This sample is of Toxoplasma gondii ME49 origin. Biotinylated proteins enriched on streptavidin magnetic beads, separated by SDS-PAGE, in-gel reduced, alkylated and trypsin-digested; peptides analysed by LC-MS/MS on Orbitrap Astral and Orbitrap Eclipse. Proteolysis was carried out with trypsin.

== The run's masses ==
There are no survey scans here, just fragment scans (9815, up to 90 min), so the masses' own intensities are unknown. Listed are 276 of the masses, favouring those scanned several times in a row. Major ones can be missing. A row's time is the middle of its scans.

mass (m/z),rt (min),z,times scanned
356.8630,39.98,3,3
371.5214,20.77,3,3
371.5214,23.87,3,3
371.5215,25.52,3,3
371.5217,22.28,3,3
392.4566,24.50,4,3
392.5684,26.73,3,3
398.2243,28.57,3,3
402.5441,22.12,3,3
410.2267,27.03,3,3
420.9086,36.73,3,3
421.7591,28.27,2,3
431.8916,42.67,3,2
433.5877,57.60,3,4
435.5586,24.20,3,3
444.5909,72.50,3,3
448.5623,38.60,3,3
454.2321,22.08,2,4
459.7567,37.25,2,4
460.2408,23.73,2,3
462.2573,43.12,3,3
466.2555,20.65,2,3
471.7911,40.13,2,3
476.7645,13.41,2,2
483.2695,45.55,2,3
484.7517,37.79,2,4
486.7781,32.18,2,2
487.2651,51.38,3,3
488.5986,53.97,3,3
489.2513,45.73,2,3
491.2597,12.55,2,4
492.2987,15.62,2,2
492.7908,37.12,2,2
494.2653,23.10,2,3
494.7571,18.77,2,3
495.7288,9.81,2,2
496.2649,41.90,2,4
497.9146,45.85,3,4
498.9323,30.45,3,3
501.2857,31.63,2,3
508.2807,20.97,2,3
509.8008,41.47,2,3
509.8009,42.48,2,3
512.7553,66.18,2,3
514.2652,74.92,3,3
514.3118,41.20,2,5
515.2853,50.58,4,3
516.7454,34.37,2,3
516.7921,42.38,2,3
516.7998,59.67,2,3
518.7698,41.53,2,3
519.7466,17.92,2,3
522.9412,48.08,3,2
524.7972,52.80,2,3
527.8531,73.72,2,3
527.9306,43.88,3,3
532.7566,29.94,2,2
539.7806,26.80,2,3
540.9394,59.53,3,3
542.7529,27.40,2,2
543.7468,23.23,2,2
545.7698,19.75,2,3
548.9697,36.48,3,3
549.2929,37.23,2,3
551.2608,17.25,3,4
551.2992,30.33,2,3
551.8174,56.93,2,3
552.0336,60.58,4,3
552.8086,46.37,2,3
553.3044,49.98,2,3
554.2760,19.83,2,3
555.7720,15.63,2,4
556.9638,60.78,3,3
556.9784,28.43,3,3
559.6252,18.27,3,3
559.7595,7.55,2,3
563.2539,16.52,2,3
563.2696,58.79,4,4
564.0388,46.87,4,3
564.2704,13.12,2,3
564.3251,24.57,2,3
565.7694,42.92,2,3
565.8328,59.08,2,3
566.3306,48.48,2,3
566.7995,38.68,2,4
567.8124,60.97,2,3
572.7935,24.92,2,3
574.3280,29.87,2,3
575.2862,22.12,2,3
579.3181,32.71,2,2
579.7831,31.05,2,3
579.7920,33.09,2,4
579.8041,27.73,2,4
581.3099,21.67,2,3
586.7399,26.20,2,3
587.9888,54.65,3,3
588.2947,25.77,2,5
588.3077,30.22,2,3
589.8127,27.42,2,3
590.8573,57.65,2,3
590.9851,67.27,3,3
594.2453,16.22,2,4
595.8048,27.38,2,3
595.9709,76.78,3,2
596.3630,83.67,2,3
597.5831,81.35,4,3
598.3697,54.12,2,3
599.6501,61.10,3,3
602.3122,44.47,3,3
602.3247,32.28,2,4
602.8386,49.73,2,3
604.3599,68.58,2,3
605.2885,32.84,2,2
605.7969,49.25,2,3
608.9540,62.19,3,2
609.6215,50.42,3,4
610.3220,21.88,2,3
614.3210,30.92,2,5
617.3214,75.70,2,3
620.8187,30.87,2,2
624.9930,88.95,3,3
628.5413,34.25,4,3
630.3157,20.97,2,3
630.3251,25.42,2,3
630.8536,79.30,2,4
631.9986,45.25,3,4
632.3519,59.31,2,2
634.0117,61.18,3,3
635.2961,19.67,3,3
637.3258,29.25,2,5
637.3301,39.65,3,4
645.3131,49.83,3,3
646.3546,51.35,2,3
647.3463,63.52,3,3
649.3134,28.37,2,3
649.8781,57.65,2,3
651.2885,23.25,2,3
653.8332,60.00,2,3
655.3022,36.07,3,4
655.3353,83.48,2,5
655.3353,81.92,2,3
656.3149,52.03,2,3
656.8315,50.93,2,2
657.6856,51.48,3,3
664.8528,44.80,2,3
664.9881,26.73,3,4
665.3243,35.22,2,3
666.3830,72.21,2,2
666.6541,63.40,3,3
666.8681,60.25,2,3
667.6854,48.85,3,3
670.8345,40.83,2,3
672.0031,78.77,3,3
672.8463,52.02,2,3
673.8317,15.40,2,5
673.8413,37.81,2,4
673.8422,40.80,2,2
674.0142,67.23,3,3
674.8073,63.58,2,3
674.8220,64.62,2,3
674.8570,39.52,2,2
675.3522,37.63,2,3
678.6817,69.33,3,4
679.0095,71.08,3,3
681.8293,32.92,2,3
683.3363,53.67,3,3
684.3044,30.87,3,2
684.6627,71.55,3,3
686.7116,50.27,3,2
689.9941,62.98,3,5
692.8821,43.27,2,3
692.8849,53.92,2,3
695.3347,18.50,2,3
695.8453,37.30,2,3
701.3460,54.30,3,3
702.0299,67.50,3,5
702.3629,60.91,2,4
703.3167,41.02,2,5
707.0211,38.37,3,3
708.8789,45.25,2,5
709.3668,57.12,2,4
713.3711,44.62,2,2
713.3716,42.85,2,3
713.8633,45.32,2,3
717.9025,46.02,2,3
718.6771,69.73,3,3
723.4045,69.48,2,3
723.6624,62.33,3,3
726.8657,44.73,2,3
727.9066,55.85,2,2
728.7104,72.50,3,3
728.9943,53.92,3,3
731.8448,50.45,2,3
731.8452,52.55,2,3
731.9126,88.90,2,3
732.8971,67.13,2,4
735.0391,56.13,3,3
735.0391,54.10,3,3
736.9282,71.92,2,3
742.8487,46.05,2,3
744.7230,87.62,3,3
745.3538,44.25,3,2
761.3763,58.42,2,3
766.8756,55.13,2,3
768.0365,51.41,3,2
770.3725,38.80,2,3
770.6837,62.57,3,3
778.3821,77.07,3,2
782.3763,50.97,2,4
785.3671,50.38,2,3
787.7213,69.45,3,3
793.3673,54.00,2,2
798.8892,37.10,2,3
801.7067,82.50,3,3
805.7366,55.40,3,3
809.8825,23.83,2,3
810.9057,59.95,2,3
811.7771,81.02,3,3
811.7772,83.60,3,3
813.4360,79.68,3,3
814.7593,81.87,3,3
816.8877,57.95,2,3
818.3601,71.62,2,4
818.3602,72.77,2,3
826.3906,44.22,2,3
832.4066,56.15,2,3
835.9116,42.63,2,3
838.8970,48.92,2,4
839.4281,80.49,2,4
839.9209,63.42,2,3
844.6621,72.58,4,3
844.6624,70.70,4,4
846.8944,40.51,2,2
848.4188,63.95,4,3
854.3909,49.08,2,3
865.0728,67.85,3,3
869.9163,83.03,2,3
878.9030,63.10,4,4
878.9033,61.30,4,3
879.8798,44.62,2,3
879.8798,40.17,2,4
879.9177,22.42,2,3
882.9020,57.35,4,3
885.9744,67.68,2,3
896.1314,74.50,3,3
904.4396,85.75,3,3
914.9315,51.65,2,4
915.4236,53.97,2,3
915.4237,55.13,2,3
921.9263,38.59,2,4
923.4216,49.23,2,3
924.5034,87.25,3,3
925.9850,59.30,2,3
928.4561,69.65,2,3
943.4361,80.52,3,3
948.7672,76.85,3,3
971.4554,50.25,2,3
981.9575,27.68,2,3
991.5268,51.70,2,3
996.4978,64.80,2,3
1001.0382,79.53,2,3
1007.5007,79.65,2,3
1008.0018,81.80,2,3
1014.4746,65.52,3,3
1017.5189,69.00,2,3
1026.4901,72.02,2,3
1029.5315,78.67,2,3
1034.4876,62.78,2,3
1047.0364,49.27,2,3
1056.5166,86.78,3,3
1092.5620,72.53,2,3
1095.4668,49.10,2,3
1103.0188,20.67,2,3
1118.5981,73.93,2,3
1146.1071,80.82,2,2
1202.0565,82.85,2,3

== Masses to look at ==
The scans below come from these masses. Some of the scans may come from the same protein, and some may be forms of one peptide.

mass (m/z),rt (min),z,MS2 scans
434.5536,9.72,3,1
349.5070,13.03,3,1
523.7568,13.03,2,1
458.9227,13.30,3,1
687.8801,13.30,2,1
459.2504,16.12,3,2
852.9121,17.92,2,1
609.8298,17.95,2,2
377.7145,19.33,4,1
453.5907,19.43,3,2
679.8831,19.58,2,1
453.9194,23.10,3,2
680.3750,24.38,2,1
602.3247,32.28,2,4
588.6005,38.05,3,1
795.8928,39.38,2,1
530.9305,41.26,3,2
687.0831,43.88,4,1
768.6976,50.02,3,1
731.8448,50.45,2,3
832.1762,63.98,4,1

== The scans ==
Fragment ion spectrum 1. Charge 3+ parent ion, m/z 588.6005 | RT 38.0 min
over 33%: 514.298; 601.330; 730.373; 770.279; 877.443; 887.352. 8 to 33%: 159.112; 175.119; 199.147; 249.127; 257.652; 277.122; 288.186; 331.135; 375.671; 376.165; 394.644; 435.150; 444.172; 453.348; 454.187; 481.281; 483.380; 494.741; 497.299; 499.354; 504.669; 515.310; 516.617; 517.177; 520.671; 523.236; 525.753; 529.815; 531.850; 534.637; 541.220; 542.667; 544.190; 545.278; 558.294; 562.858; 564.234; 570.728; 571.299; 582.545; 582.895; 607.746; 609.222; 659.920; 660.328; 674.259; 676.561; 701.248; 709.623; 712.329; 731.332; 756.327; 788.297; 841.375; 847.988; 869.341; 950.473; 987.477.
Annotated peaks:
175.119  y1
514.298  y4
257.652  y4++
601.330  y5
730.373  y6
877.443  y7
454.187  b4
541.220  b5
701.248  b6
394.644  b7++
887.352  b8
770.279  b7-H2O
869.341  b8-H2O
Leading candidate: C[Carbamidomethyl]HGVSC[Carbamidomethyl]SVFESPELR 0.99
Protein: Acetyl-CoA carboxylase ACC1 (TGRH88_000360, A0A7J6KFZ0)

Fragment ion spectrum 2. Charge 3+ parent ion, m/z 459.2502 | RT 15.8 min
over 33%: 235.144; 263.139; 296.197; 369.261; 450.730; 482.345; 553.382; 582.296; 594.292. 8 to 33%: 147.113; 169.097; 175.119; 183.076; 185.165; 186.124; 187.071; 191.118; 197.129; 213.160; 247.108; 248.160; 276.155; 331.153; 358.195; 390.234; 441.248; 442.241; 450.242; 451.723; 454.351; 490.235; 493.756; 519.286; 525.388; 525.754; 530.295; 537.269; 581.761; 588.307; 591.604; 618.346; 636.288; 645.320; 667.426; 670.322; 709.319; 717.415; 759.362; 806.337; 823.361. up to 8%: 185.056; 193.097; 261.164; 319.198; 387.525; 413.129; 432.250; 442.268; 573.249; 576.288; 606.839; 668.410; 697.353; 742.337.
Annotated peaks:
147.113  y1
248.160  y2
319.198  y3
390.234  y4
537.269  y5
594.292  y6
709.319  y7
823.361  y8
369.261  b3
482.345  b4
553.382  b5
667.426  b6
493.756  b9++
530.295  y6-CH4SO
645.320  y7-CH4SO
759.362  y8-CH4SO
806.337  y8-NH3
454.351  a4
525.388  a5
Leading candidate: RVLIANN[Deamidated]GM[Oxidation]AATK 0.99
Protein: Acetyl-CoA carboxylase ACC1 (TGRH88_000360, A0A7J6KFZ0)

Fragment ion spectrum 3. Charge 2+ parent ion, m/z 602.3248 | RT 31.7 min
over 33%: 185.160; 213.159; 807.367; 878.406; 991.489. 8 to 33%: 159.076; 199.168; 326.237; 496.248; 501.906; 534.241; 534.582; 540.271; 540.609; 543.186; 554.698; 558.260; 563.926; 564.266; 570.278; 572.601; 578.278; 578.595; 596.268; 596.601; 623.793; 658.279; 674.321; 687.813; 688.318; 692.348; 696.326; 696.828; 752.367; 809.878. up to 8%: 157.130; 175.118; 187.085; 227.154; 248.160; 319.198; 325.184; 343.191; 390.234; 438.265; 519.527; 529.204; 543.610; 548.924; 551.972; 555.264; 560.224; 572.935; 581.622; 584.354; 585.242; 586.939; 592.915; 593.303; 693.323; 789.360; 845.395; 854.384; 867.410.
Against scan 2, the neutral mass is about 172.09 Da lighter. Recurring here: that scan's y2, y3 and y4.
Annotated peaks:
248.160  y2
319.198  y3
390.234  y4
693.323  y7
807.367  y8
878.406  y9
991.489  y10
496.248  y10++
213.159  b2
789.360  y8-H2O
Leading candidate: VLIANN[Deamidated]GMAATK 0.75 / VLIAN[Deamidated]NGMAATK 0.20
Too few site-determining ions to place the modification firmly.
Protein: Acetyl-CoA carboxylase ACC1 (TGRH88_000360, A0A7J6KFZ0)

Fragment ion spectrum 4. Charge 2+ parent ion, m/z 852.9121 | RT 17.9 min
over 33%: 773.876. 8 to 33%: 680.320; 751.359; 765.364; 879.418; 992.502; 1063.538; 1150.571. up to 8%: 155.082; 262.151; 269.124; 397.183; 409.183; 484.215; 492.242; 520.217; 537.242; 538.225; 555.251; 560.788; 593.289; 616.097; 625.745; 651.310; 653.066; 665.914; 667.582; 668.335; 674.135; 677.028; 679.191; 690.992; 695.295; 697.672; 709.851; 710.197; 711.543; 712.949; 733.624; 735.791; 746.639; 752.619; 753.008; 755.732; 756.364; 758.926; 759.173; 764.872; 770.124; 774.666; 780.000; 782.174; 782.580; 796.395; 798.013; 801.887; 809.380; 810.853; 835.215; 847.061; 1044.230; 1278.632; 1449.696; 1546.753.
Annotated peaks:
262.151  y2
492.242  y4
593.289  y5
680.320  y6
751.359  y7
879.418  y8
992.502  y9
1063.538  y10
1150.571  y11
1278.632  y12
1449.696  y14
1546.753  y15
773.876  y15++
555.251  b6
764.872  y15-H2O++
765.364  y15-NH3++
409.183  b5-H2O
537.242  b6-H2O
538.225  b6-NH3
155.082  internal PG
269.124  internal PGN
397.183  internal PGNQ
484.215  internal PGNQS
Leading candidate: SAPGNQSAIQASTTESR 0.99
Protein: Acetyl-CoA carboxylase ACC1 (TGRH88_000360, A0A7J6KFZ0)

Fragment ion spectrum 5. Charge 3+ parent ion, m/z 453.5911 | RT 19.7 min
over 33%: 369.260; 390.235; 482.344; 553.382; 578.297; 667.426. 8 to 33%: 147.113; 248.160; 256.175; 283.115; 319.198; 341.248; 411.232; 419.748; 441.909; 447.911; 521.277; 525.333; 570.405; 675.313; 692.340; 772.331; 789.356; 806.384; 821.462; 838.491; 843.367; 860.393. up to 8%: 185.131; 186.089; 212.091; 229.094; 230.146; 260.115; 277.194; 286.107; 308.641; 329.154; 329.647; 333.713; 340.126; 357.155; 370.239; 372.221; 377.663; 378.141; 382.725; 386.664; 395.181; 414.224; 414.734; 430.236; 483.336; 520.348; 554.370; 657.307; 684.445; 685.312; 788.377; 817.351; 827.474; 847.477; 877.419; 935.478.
Relative to scan 2, the neutral mass is about 16.98 Da lighter. Recurring here: that scan's b3, b4, b5, b6, y1, y2, y3 and y4. Shifted by that mass: that scan's y7 to 692.340, y8 to 806.384.
Annotated peaks:
147.113  y1
248.160  y2
319.198  y3
390.235  y4
521.277  y5
578.297  y6
692.340  y7
806.384  y8
877.419  y9
256.175  b2
369.260  b3
185.131  b3++
482.344  b4
553.382  b5
277.194  b5++
667.426  b6
838.491  b8
419.748  b8++
372.221  y4-H2O
675.313  y7-NH3
788.377  y8-H2O
789.356  y8-NH3
395.181  y8-NH3++
860.393  y9-NH3
382.725  b7-NH3++
821.462  b8-NH3
411.232  b8-NH3++
447.911  precursor-NH3+++
186.089  internal AN
229.094  internal NN
Leading candidate: RVLIANNGMAATK 0.99
Protein: Acetyl-CoA carboxylase ACC1 (TGRH88_000360, A0A7J6KFZ0)

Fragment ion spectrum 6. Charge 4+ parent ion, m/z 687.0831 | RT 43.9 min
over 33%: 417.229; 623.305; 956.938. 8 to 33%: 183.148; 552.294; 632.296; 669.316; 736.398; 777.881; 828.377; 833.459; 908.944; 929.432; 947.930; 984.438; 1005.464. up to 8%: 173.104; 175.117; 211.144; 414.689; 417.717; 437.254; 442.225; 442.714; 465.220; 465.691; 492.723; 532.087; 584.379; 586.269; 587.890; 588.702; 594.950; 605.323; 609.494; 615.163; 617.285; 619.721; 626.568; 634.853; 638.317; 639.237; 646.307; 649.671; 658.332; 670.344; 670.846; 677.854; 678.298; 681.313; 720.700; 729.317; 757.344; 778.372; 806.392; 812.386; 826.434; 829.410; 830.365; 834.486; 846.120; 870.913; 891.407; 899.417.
Annotated peaks:
175.117  y1
437.254  y3
623.305  y5
736.398  y6
833.459  y7
417.229  y7++
908.944  y17++
757.344  b7
828.377  b8
414.689  b8++
929.432  b9
465.220  b9++
777.881  b15++
806.392  b16++
870.913  b17++
899.417  b18++
956.938  b19++
1005.464  b20++
947.930  b19-H2O++
183.148  internal PL-CO
211.144  internal PL
Leading candidate: VGEREGEATPTRVGDGEGDPLADYVR 0.90
Protein: Acetyl-CoA carboxylase ACC1 (TGRH88_000360, A0A7J6KFZ0)

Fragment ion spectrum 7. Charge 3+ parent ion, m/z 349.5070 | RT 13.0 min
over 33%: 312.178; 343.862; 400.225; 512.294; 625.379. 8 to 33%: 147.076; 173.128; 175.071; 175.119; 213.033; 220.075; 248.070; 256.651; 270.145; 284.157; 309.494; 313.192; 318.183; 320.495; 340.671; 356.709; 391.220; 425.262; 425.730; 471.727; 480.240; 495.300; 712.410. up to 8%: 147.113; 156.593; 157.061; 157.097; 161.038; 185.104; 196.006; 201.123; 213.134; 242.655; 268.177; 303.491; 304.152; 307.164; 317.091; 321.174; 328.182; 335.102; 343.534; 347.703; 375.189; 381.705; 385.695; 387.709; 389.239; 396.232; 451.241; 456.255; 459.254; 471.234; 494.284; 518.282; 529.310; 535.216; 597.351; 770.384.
Annotated peaks:
175.119  y1
312.178  y2
156.593  y2++
425.262  y3
213.134  y3++
512.294  y4
256.651  y4++
625.379  y5
313.192  y5++
712.410  y6
356.709  y6++
400.225  y7++
480.240  y8++
320.495  y8+++
248.070  b2
335.102  b3
535.216  b5
494.284  y4-H2O
347.703  y6-H2O++
391.220  y7-H2O++
471.234  y8-H2O++
471.727  y8-NH3++
317.091  b3-H2O
220.075  a2
147.076  internal SS-CO
157.061  internal SS-H2O
173.128  internal SL-CO
175.071  internal SS
201.123  internal SL
375.189  internal SSLS
Leading candidate: SC[Carbamidomethyl]SSLSLHR 0.99
Protein: Acetyl-CoA carboxylase ACC1 (TGRH88_000360, A0A7J6KFZ0)

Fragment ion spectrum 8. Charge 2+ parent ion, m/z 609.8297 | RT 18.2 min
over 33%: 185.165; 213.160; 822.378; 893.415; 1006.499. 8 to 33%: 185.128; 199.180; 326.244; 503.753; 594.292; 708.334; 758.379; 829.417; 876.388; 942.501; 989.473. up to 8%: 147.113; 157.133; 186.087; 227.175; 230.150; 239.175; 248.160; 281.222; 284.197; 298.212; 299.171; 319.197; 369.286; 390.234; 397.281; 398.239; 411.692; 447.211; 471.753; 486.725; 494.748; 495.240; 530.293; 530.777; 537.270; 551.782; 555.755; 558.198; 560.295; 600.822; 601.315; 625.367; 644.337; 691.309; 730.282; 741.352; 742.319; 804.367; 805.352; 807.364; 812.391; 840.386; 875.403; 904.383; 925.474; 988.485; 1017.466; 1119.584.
Compared with scan 5, this peptide measures about 140.11 Da lighter. Recurring here: scan 5's y1, y2, y3 and y4.
Annotated peaks:
147.113  y1
248.160  y2
319.197  y3
390.234  y4
537.270  y5
594.292  y6
708.334  y7
822.378  y8
411.692  y8++
893.415  y9
447.211  y9++
1006.499  y10
503.753  y10++
1119.584  y11
560.295  y11++
213.160  b2
326.244  b3
397.281  b4
625.367  b6
829.417  b8
230.150  y2-H2O
530.293  y6-CH4SO
644.337  y7-CH4SO
691.309  y7-NH3
758.379  y8-CH4SO
804.367  y8-H2O
805.352  y8-NH3
875.403  y9-H2O
876.388  y9-NH3
942.501  y10-CH4SO
988.485  y10-H2O
989.473  y10-NH3
471.753  y10-CH4SO++
494.748  y10-H2O++
495.240  y10-NH3++
551.782  y11-NH3++
812.391  b8-NH3
185.165  a2
369.286  a4
600.822  precursor-H2O++
601.315  precursor-NH3++
157.133  internal IA-CO
185.128  internal IA
186.087  internal AN
199.180  internal LI-CO
227.175  internal LI
298.212  internal LIA
299.171  internal IAN
Leading candidate: VLIANNGM[Oxidation]AATK 0.99
Protein: Acetyl-CoA carboxylase ACC1 (TGRH88_000360, A0A7J6KFZ0)

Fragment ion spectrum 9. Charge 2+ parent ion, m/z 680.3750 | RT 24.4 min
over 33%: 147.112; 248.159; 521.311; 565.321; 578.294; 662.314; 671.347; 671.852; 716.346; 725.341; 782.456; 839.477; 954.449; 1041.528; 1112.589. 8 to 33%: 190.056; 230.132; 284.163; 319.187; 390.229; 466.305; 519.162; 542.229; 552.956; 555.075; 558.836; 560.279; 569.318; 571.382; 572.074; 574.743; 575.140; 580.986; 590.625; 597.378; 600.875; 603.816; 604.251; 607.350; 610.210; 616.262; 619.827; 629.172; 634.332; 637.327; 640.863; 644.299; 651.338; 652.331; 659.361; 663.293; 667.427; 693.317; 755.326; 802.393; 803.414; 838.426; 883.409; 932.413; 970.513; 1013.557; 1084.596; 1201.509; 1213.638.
Against scan 5, the neutral mass is about 0.98 Da heavier. Shared peaks include scan 5's b6, y1, y2, y4 and y6. Moved by the same mass: scan 5's b8 to 839.477, y7 to 693.317.
Annotated peaks:
147.112  y1
248.159  y2
390.229  y4
578.294  y6
693.317  y7
667.427  b6
782.456  b7
839.477  b8
970.513  b9
1112.589  b11
1213.638  b12
560.279  y6-H2O
1084.596  a11
671.852  precursor-NH3++
Leading candidate: RVLIANN[Deamidated]GMAATK 0.98
Protein: Acetyl-CoA carboxylase ACC1 (TGRH88_000360, A0A7J6KFZ0)

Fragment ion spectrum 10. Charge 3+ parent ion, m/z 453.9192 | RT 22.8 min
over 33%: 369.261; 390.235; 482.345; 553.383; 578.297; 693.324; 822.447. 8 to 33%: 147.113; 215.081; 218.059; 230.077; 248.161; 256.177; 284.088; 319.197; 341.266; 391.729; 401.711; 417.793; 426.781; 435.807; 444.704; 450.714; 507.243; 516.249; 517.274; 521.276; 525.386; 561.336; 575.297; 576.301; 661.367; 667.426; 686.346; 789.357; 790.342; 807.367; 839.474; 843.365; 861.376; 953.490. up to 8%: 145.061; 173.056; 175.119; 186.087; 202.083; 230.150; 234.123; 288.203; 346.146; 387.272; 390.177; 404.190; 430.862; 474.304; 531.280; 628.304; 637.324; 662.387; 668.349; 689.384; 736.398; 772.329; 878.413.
The same neutral mass as scan 9, in a different charge state, but 2 min earlier. The peaks in common include scan 9's b6, b8, y1, y2, y4, y6 and y7.
Annotated peaks:
147.113  y1
248.161  y2
319.197  y3
390.235  y4
521.276  y5
578.297  y6
693.324  y7
807.367  y8
404.190  y8++
256.177  b2
369.261  b3
482.345  b4
553.383  b5
667.426  b6
391.729  b7++
839.474  b8
230.150  y2-H2O
789.357  y8-H2O
790.342  y8-NH3
861.376  y9-NH3
822.447  b8-NH3
953.490  b9-NH3
341.266  a3
525.386  a5
145.061  internal N[Deamidated]G-CO
173.056  internal N[Deamidated]G
186.087  internal AN
202.083  internal NN[Deamidated]-CO
230.077  internal NN[Deamidated]
Leading candidate: RVLIANN[Deamidated]GMAATK 0.99
Protein: Acetyl-CoA carboxylase ACC1 (TGRH88_000360, A0A7J6KFZ0)

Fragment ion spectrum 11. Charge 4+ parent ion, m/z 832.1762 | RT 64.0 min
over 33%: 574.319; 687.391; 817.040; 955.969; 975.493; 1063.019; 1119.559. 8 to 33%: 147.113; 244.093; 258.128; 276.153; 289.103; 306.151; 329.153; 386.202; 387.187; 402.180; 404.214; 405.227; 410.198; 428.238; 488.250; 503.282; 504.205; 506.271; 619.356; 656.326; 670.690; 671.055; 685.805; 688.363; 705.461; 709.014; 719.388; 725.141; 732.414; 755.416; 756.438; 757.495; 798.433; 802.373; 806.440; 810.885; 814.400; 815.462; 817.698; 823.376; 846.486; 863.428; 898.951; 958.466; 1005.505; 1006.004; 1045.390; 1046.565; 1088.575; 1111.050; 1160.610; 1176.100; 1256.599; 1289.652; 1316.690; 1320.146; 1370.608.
Annotated peaks:
147.113  y1
276.153  y2
404.214  y3
503.282  y4
574.319  y5
815.462  y7
975.493  y8
488.250  y8++
1088.575  y9
1316.690  y11
863.428  b16++
898.951  b17++
955.969  b18++
1005.505  b19++
1063.019  b20++
709.014  b20+++
1119.559  b21++
1176.100  b22++
1320.146  b24++
386.202  y3-H2O
387.187  y3-NH3
798.433  y7-NH3
958.466  y8-NH3
1111.050  b21-NH3++
402.180  internal IC[Carbamidomethyl]Q
1006.004  b19++ M+1
Leading candidate: ADKIVEVPGGPNRN[Deamidated]NYANVDLIC[Carbamidomethyl]QIAVQEK 0.35 / ADKIVEVPGGPNRNN[Deamidated]YANVDLIC[Carbamidomethyl]QIAVQEK 0.30 / ADKIVEVPGGPN[Deamidated]RNNYANVDLIC[Carbamidomethyl]QIAVQEK 0.30
Too few site-determining ions to place the modification firmly.
Protein: Acetyl-CoA carboxylase ACC1 (TGRH88_000360, A0A7J6KFZ0)

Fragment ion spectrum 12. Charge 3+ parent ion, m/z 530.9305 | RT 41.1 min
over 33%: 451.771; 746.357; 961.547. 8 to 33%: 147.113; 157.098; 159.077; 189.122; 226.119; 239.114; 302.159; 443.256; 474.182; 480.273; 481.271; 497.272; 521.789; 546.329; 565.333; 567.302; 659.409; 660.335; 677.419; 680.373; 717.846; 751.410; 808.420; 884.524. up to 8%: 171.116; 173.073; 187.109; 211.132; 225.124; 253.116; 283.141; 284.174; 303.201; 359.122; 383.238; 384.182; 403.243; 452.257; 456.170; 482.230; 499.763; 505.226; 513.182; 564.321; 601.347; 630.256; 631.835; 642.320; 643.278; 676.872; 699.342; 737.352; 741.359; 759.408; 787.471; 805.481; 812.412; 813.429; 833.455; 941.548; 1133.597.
Annotated peaks:
147.113  y1
680.373  y5
751.410  y6
961.547  y8
1133.597  y10
567.302  y10++
660.335  y12++
717.846  y13++
746.357  y14++
157.098  b2
737.352  y14-H2O++
359.122  internal GDGE
Leading candidate: VGDGEGDPLADYVRK 0.99
Protein: Acetyl-CoA carboxylase ACC1 (TGRH88_000360, A0A7J6KFZ0)

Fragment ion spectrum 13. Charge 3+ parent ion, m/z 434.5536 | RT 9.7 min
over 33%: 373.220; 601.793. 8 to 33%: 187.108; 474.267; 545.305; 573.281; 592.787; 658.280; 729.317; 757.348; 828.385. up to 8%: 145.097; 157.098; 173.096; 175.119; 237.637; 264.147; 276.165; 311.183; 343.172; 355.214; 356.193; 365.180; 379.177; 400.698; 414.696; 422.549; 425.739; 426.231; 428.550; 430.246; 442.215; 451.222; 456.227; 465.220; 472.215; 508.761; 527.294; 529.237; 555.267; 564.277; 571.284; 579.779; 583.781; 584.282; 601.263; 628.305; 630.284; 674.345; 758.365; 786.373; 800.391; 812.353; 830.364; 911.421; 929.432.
Relative to scan 6, this peptide measures about 1443.66 Da lighter. The peaks in common include scan 6's b7, b8, b8++, b9, b9++ and y1.
Annotated peaks:
175.119  y1
276.165  y2
373.220  y3
474.267  y4
237.637  y4++
545.305  y5
674.345  y6
508.761  y9++
573.281  y10++
601.793  y11++
157.098  b2
571.284  b5
628.305  b6
757.348  b7
379.177  b7++
828.385  b8
414.696  b8++
929.432  b9
465.220  b9++
356.193  y3-NH3
527.294  y5-H2O
264.147  y5-H2O++
592.787  y11-H2O++
911.421  b9-H2O
555.267  b11-H2O++
800.391  a8
428.550  precursor-H2O+++
343.172  internal GER
472.215  internal GERE
Leading candidate: VGEREGEATPTR 0.99
Protein: Acetyl-CoA carboxylase ACC1 (TGRH88_000360, A0A7J6KFZ0)

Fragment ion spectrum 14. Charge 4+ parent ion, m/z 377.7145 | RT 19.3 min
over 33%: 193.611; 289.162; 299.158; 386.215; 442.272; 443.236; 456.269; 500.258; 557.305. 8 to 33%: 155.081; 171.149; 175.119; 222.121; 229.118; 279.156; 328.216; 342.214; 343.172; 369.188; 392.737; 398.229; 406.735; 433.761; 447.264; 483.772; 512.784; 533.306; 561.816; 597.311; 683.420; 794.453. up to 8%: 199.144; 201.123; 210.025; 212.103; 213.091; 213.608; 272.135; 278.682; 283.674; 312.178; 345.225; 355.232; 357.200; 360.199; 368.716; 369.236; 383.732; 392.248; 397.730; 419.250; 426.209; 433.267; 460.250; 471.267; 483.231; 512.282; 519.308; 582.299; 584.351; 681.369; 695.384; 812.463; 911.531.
Annotated peaks:
175.119  y1
289.162  y2
386.215  y3
193.611  y3++
443.236  y4
222.121  y4++
500.258  y5
597.311  y6
299.158  y6++
343.172  b3
471.267  b4
584.351  b5
683.420  b6
342.214  b6++
812.463  b7
406.735  b7++
911.531  b8
456.269  b8++
533.306  b10++
561.816  b11++
272.135  y2-NH3
369.188  y3-NH3
426.209  y4-NH3
213.608  y4-NH3++
483.231  y5-NH3
283.674  b5-H2O++
794.453  b7-H2O
397.730  b7-H2O++
447.264  b8-H2O++
155.081  internal PG
201.123  internal VE-CO
212.103  internal PN
229.118  internal VE
Leading candidate: RADKIVEVPGGPNR 0.99
Protein: Acetyl-CoA carboxylase ACC1 (TGRH88_000360, A0A7J6KFZ0)

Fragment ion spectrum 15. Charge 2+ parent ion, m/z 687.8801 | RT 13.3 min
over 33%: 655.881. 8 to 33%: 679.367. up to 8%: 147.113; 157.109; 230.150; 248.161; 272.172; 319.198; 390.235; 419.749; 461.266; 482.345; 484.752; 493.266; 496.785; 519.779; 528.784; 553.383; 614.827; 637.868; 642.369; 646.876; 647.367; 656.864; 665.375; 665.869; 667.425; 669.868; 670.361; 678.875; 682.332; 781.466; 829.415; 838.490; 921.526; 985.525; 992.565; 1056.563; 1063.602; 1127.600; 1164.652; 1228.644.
Relative to scan 2, this peptide measures about 0.98 Da lighter. The peaks in common include that scan's b4, b5, b6, y1, y2, y3 and y4. Moved by the same mass, divided by the ion's charge: scan 2's b9++ to 493.266.
Annotated peaks:
147.113  y1
248.161  y2
319.198  y3
390.235  y4
482.345  b4
553.383  b5
667.425  b6
781.466  b7
838.490  b8
419.749  b8++
985.525  b9
493.266  b9++
1056.563  b10
528.784  b10++
1127.600  b11
1228.644  b12
614.827  b12++
230.150  y2-H2O
829.415  y9-CH4SO
921.526  b9-CH4SO
484.752  b9-NH3++
992.565  b10-CH4SO
519.779  b10-H2O++
1063.602  b11-CH4SO
1164.652  b12-CH4SO
655.881  precursor-CH4SO++
678.875  precursor-H2O++
679.367  precursor-NH3++
Leading candidate: RVLIANNGM[Oxidation]AATK 0.99
Protein: Acetyl-CoA carboxylase ACC1 (TGRH88_000360, A0A7J6KFZ0)

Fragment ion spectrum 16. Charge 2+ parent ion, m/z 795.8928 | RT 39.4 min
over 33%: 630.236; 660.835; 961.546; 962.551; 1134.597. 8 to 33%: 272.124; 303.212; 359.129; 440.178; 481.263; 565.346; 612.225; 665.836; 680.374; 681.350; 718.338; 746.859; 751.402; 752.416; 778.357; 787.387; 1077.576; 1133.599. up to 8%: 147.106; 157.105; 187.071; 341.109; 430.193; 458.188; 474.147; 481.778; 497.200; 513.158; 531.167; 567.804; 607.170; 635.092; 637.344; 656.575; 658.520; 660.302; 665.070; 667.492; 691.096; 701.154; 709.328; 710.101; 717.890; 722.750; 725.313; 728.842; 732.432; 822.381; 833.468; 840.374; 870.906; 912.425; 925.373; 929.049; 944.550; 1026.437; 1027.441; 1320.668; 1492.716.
The same neutral mass as scan 12, at another charge, but 2 min earlier. Shared peaks include that scan's y5, y6, y8 and y10.
Annotated peaks:
303.212  y2
565.346  y4
680.374  y5
751.402  y6
961.546  y8
1133.599  y10
272.124  b3
458.188  b5
630.236  b7
840.374  b9
1026.437  b11
709.328  y13-NH3++
440.178  b5-H2O
497.200  b6-H2O
612.225  b7-H2O
430.193  a5
1027.441  b11 M+1
Leading candidate: VGDGEGDPLADYVRK 0.99
Protein: Acetyl-CoA carboxylase ACC1 (TGRH88_000360, A0A7J6KFZ0)

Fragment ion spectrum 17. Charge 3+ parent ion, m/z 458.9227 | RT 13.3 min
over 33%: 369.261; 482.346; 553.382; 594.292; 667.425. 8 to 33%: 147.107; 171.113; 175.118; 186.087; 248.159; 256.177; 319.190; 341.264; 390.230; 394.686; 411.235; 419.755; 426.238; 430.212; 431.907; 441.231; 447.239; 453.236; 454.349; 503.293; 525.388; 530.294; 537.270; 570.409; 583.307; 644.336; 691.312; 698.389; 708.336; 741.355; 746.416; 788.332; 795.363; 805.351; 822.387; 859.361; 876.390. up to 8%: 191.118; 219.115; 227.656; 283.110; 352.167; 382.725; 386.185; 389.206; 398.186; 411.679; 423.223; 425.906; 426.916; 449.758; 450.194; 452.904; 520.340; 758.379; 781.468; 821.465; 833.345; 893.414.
The same neutral mass as scan 15, at another charge and at about the same time. Shared peaks include scan 15's b4, b5, b6, b7 and y2.
Annotated peaks:
248.159  y2
537.270  y5
594.292  y6
708.336  y7
893.414  y9
256.177  b2
369.261  b3
482.346  b4
553.382  b5
667.425  b6
781.468  b7
530.294  y6-CH4SO
644.336  y7-CH4SO
691.312  y7-NH3
758.379  y8-CH4SO
805.351  y8-NH3
876.390  y9-NH3
382.725  b7-NH3++
821.465  b8-NH3
411.235  b8-NH3++
341.264  a3
454.349  a4
525.388  a5
186.087  internal AN
Leading candidate: RVLIANNGM[Oxidation]AATK 0.99
Protein: Acetyl-CoA carboxylase ACC1 (TGRH88_000360, A0A7J6KFZ0)

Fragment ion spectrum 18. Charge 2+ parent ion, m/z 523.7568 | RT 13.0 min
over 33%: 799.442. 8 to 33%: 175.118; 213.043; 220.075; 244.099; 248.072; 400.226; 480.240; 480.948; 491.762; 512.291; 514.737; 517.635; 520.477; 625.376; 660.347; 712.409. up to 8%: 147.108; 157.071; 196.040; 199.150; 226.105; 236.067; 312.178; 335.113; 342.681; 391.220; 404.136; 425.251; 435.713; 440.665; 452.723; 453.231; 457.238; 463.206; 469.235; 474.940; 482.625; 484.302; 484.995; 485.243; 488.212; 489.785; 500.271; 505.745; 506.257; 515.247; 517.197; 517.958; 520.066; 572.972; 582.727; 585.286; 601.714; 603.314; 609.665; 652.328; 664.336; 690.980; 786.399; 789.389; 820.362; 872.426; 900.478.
The same neutral mass as scan 7, in a different charge state and at about the same time. Recurring here: scan 7's b2, y1, y2, y4, y5, y6, y7++ and y8++.
Annotated peaks:
175.118  y1
312.178  y2
512.291  y4
625.376  y5
712.409  y6
799.442  y7
400.226  y7++
480.240  y8++
248.072  b2
391.220  y7-H2O++
220.075  a2
515.247  precursor-NH3++
Leading candidate: SC[Carbamidomethyl]SSLSLHR 0.99
Protein: Acetyl-CoA carboxylase ACC1 (TGRH88_000360, A0A7J6KFZ0)

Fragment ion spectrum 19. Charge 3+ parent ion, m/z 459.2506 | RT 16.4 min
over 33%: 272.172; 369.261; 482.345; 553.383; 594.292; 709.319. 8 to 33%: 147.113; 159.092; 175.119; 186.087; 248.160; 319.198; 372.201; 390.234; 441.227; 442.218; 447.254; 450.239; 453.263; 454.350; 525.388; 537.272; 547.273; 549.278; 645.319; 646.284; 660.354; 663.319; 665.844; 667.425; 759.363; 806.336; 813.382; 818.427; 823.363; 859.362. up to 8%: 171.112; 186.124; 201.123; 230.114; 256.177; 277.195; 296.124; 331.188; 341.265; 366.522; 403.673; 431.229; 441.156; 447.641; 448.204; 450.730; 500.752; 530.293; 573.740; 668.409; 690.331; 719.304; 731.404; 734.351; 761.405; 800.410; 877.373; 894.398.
Same precursor as scan 2. The peaks in common include that scan's y1, y2, y3, y4, y5, y6, y7 and y8.
Annotated peaks:
147.113  y1
248.160  y2
319.198  y3
390.234  y4
537.272  y5
594.292  y6
709.319  y7
823.363  y8
894.398  y9
256.177  b2
369.261  b3
482.345  b4
553.383  b5
277.195  b5++
667.425  b6
530.293  y6-CH4SO
645.319  y7-CH4SO
759.363  y8-CH4SO
806.336  y8-NH3
403.673  y8-NH3++
877.373  y9-NH3
341.265  a3
454.350  a4
525.388  a5
186.087  internal AN
Leading candidate: RVLIANN[Deamidated]GM[Oxidation]AATK 0.99
Protein: Acetyl-CoA carboxylase ACC1 (TGRH88_000360, A0A7J6KFZ0)

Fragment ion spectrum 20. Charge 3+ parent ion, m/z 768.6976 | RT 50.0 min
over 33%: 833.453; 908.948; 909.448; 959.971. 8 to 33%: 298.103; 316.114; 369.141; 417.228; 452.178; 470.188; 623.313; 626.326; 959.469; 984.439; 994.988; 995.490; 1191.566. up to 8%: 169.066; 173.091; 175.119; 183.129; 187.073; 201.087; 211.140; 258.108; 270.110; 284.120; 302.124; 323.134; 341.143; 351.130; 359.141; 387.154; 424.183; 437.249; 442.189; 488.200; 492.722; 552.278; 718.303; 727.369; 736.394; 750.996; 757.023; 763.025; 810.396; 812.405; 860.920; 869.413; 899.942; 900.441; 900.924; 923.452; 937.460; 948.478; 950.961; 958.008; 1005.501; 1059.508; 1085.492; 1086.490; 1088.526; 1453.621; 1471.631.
Against scan 6, the neutral mass is about 441.23 Da lighter. Shared peaks include scan 6's y1, y3, y5, y6, y7, y7++ and y17++. Shifted by that mass: scan 6's b7 to 316.114 (b3 here), b8 to 387.154 (b4 here), b9 to 488.200 (b5 here).
Annotated peaks:
175.119  y1
437.249  y3
552.278  y4
623.313  y5
736.394  y6
833.453  y7
417.228  y7++
948.478  y8
1005.501  y9
1191.566  y11
908.948  y17++
959.469  y18++
994.988  y19++
1059.508  y20++
187.073  b2
316.114  b3
387.154  b4
488.200  b5
1471.631  b15
899.942  y17-H2O++
950.961  y18-NH3++
298.103  b3-H2O
369.141  b4-H2O
470.188  b5-H2O
923.452  b9-H2O
1453.621  b15-H2O
763.025  precursor-NH3+++
173.091  internal AT
201.087  internal EA
258.108  internal GEA
270.110  internal GDP
626.326  internal PTRVGD
900.441  y17-H2O++ M+1
909.448  y17++ M+1
959.971  y18++ M+1
Leading candidate: EGEATPTRVGDGEGDPLADYVR 0.99
Protein: Acetyl-CoA carboxylase ACC1 (TGRH88_000360, A0A7J6KFZ0)

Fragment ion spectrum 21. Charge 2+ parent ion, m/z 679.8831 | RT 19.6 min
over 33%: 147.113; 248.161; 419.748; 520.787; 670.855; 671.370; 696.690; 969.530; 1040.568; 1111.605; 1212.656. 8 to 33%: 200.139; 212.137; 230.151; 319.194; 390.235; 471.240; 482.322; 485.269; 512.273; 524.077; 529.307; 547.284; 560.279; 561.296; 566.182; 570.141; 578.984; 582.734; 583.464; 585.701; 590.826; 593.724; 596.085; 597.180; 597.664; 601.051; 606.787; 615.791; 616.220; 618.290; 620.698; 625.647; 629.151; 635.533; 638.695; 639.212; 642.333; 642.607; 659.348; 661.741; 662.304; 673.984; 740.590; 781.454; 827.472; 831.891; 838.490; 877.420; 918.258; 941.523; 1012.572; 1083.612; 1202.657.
The same neutral mass as scan 5, at another charge and at about the same time. Recurring here: scan 5's b8, b8++, y1, y2, y4 and y9.
Annotated peaks:
147.113  y1
248.161  y2
390.235  y4
877.420  y9
1202.657  y12
838.490  b8
419.748  b8++
969.530  b9
485.269  b9++
1040.568  b10
520.787  b10++
1111.605  b11
1212.656  b12
230.151  y2-H2O
512.273  b10-NH3++
1012.572  a10
1083.612  a11
671.370  precursor-NH3++
Leading candidate: RVLIANNGMAATK 0.99
Protein: Acetyl-CoA carboxylase ACC1 (TGRH88_000360, A0A7J6KFZ0)

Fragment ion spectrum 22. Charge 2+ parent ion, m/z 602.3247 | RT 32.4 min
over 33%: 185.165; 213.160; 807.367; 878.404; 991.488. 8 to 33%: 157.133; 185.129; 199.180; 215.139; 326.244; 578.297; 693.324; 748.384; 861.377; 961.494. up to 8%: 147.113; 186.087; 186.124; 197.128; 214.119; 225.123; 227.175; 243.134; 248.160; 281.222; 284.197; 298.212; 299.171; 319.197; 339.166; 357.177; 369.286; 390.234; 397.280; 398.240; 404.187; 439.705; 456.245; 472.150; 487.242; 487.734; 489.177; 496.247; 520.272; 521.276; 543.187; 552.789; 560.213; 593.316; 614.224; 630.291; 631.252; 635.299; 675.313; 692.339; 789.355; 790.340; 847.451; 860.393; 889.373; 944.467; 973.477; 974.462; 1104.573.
Compared with scan 9, this peptide measures about 156.10 Da lighter. The peaks in common include scan 9's y1, y2, y4, y6 and y7.
Annotated peaks:
147.113  y1
248.160  y2
319.197  y3
390.234  y4
521.276  y5
578.297  y6
693.324  y7
807.367  y8
404.187  y8++
878.404  y9
439.705  y9++
991.488  y10
496.247  y10++
1104.573  y11
552.789  y11++
213.160  b2
326.244  b3
397.280  b4
675.313  y7-H2O
789.355  y8-H2O
790.340  y8-NH3
860.393  y9-H2O
861.377  y9-NH3
973.477  y10-H2O
974.462  y10-NH3
487.242  y10-H2O++
487.734  y10-NH3++
185.165  a2
369.286  a4
593.316  precursor-H2O++
157.133  internal IA-CO
185.129  internal IA
186.087  internal AN
199.180  internal LI-CO
227.175  internal LI
298.212  internal LIA
299.171  internal IAN
Leading candidate: VLIANN[Deamidated]GMAATK 0.98
Protein: Acetyl-CoA carboxylase ACC1 (TGRH88_000360, A0A7J6KFZ0)

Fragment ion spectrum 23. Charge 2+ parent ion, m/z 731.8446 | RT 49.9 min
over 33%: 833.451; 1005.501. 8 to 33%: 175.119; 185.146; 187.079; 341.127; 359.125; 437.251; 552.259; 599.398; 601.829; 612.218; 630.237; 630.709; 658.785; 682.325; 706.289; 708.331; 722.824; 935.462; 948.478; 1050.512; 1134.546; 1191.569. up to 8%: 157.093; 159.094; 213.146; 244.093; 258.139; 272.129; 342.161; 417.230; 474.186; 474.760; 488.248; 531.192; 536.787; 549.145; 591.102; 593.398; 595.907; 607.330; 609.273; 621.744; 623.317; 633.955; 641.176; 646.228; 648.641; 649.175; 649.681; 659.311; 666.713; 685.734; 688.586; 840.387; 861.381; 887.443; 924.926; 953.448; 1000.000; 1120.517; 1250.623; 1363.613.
Against scan 12, the neutral mass is about 128.10 Da lighter. Shifted by that mass: scan 12's y6 to 623.317 (y5 here), y8 to 833.451 (y7 here), y10 to 1005.501 (y9 here).
Annotated peaks:
175.119  y1
437.251  y3
623.317  y5
833.451  y7
417.230  y7++
948.478  y8
1005.501  y9
1134.546  y10
1191.569  y11
1363.613  y13
630.237  b7
244.093  internal GEG
Leading candidate: VGDGEGDPLADYVR 0.99
Protein: Acetyl-CoA carboxylase ACC1 (TGRH88_000360, A0A7J6KFZ0)

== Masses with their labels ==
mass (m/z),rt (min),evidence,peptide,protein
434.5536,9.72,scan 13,VGEREGEATPTR,Acetyl-CoA carboxylase ACC1 (A0A7J6KFZ0)
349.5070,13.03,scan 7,SC[Carbamidomethyl]SSLSLHR,Acetyl-CoA carboxylase ACC1 (A0A7J6KFZ0)
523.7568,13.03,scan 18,SC[Carbamidomethyl]SSLSLHR,Acetyl-CoA carboxylase ACC1 (A0A7J6KFZ0)
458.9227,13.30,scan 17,RVLIANNGM[Oxidation]AATK,Acetyl-CoA carboxylase ACC1 (A0A7J6KFZ0)
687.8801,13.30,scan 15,RVLIANNGM[Oxidation]AATK,Acetyl-CoA carboxylase ACC1 (A0A7J6KFZ0)
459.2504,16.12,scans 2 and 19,RVLIANN[Deamidated]GM[Oxidation]AATK,Acetyl-CoA carboxylase ACC1 (A0A7J6KFZ0)
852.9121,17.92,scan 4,SAPGNQSAIQASTTESR,Acetyl-CoA carboxylase ACC1 (A0A7J6KFZ0)
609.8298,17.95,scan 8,VLIANNGM[Oxidation]AATK,Acetyl-CoA carboxylase ACC1 (A0A7J6KFZ0)
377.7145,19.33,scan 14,RADKIVEVPGGPNR,Acetyl-CoA carboxylase ACC1 (A0A7J6KFZ0)
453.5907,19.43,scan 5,RVLIANNGMAATK,Acetyl-CoA carboxylase ACC1 (A0A7J6KFZ0)
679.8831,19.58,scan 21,RVLIANNGMAATK,Acetyl-CoA carboxylase ACC1 (A0A7J6KFZ0)
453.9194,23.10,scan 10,RVLIANN[Deamidated]GMAATK,Acetyl-CoA carboxylase ACC1 (A0A7J6KFZ0)
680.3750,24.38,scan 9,RVLIANN[Deamidated]GMAATK,Acetyl-CoA carboxylase ACC1 (A0A7J6KFZ0)
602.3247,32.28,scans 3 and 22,VLIANN[Deamidated]GMAATK,Acetyl-CoA carboxylase ACC1 (A0A7J6KFZ0)
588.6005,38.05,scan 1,C[Carbamidomethyl]HGVSC[Carbamidomethyl]SVFESPELR,Acetyl-CoA carboxylase ACC1 (A0A7J6KFZ0)
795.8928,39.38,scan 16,VGDGEGDPLADYVRK,Acetyl-CoA carboxylase ACC1 (A0A7J6KFZ0)
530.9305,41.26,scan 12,VGDGEGDPLADYVRK,Acetyl-CoA carboxylase ACC1 (A0A7J6KFZ0)
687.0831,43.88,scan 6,VGEREGEATPTRVGDGEGDPLADYVR,Acetyl-CoA carboxylase ACC1 (A0A7J6KFZ0)
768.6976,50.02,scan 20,EGEATPTRVGDGEGDPLADYVR,Acetyl-CoA carboxylase ACC1 (A0A7J6KFZ0)
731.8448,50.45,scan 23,VGDGEGDPLADYVR,Acetyl-CoA carboxylase ACC1 (A0A7J6KFZ0)
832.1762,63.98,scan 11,ADKIVEVPGGPNRN[Deamidated]NYANVDLIC[Carbamidomethyl]QIAVQEK (site uncertain),Acetyl-CoA carboxylase ACC1 (A0A7J6KFZ0)

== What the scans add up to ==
- Scans 1, 2, 3, 4, 5, 6, 7, 8, 9, 10, 11, 12, 13, 14, 15, 16, 17, 18, 19, 20, 21, 22 and 23: 12 peptides of Acetyl-CoA carboxylase ACC1 (TGRH88_000360, A0A7J6KFZ0). These scans cover residues 219-227, 235-249, 276-319, 328-340 and 379-409 of its 2600 residues.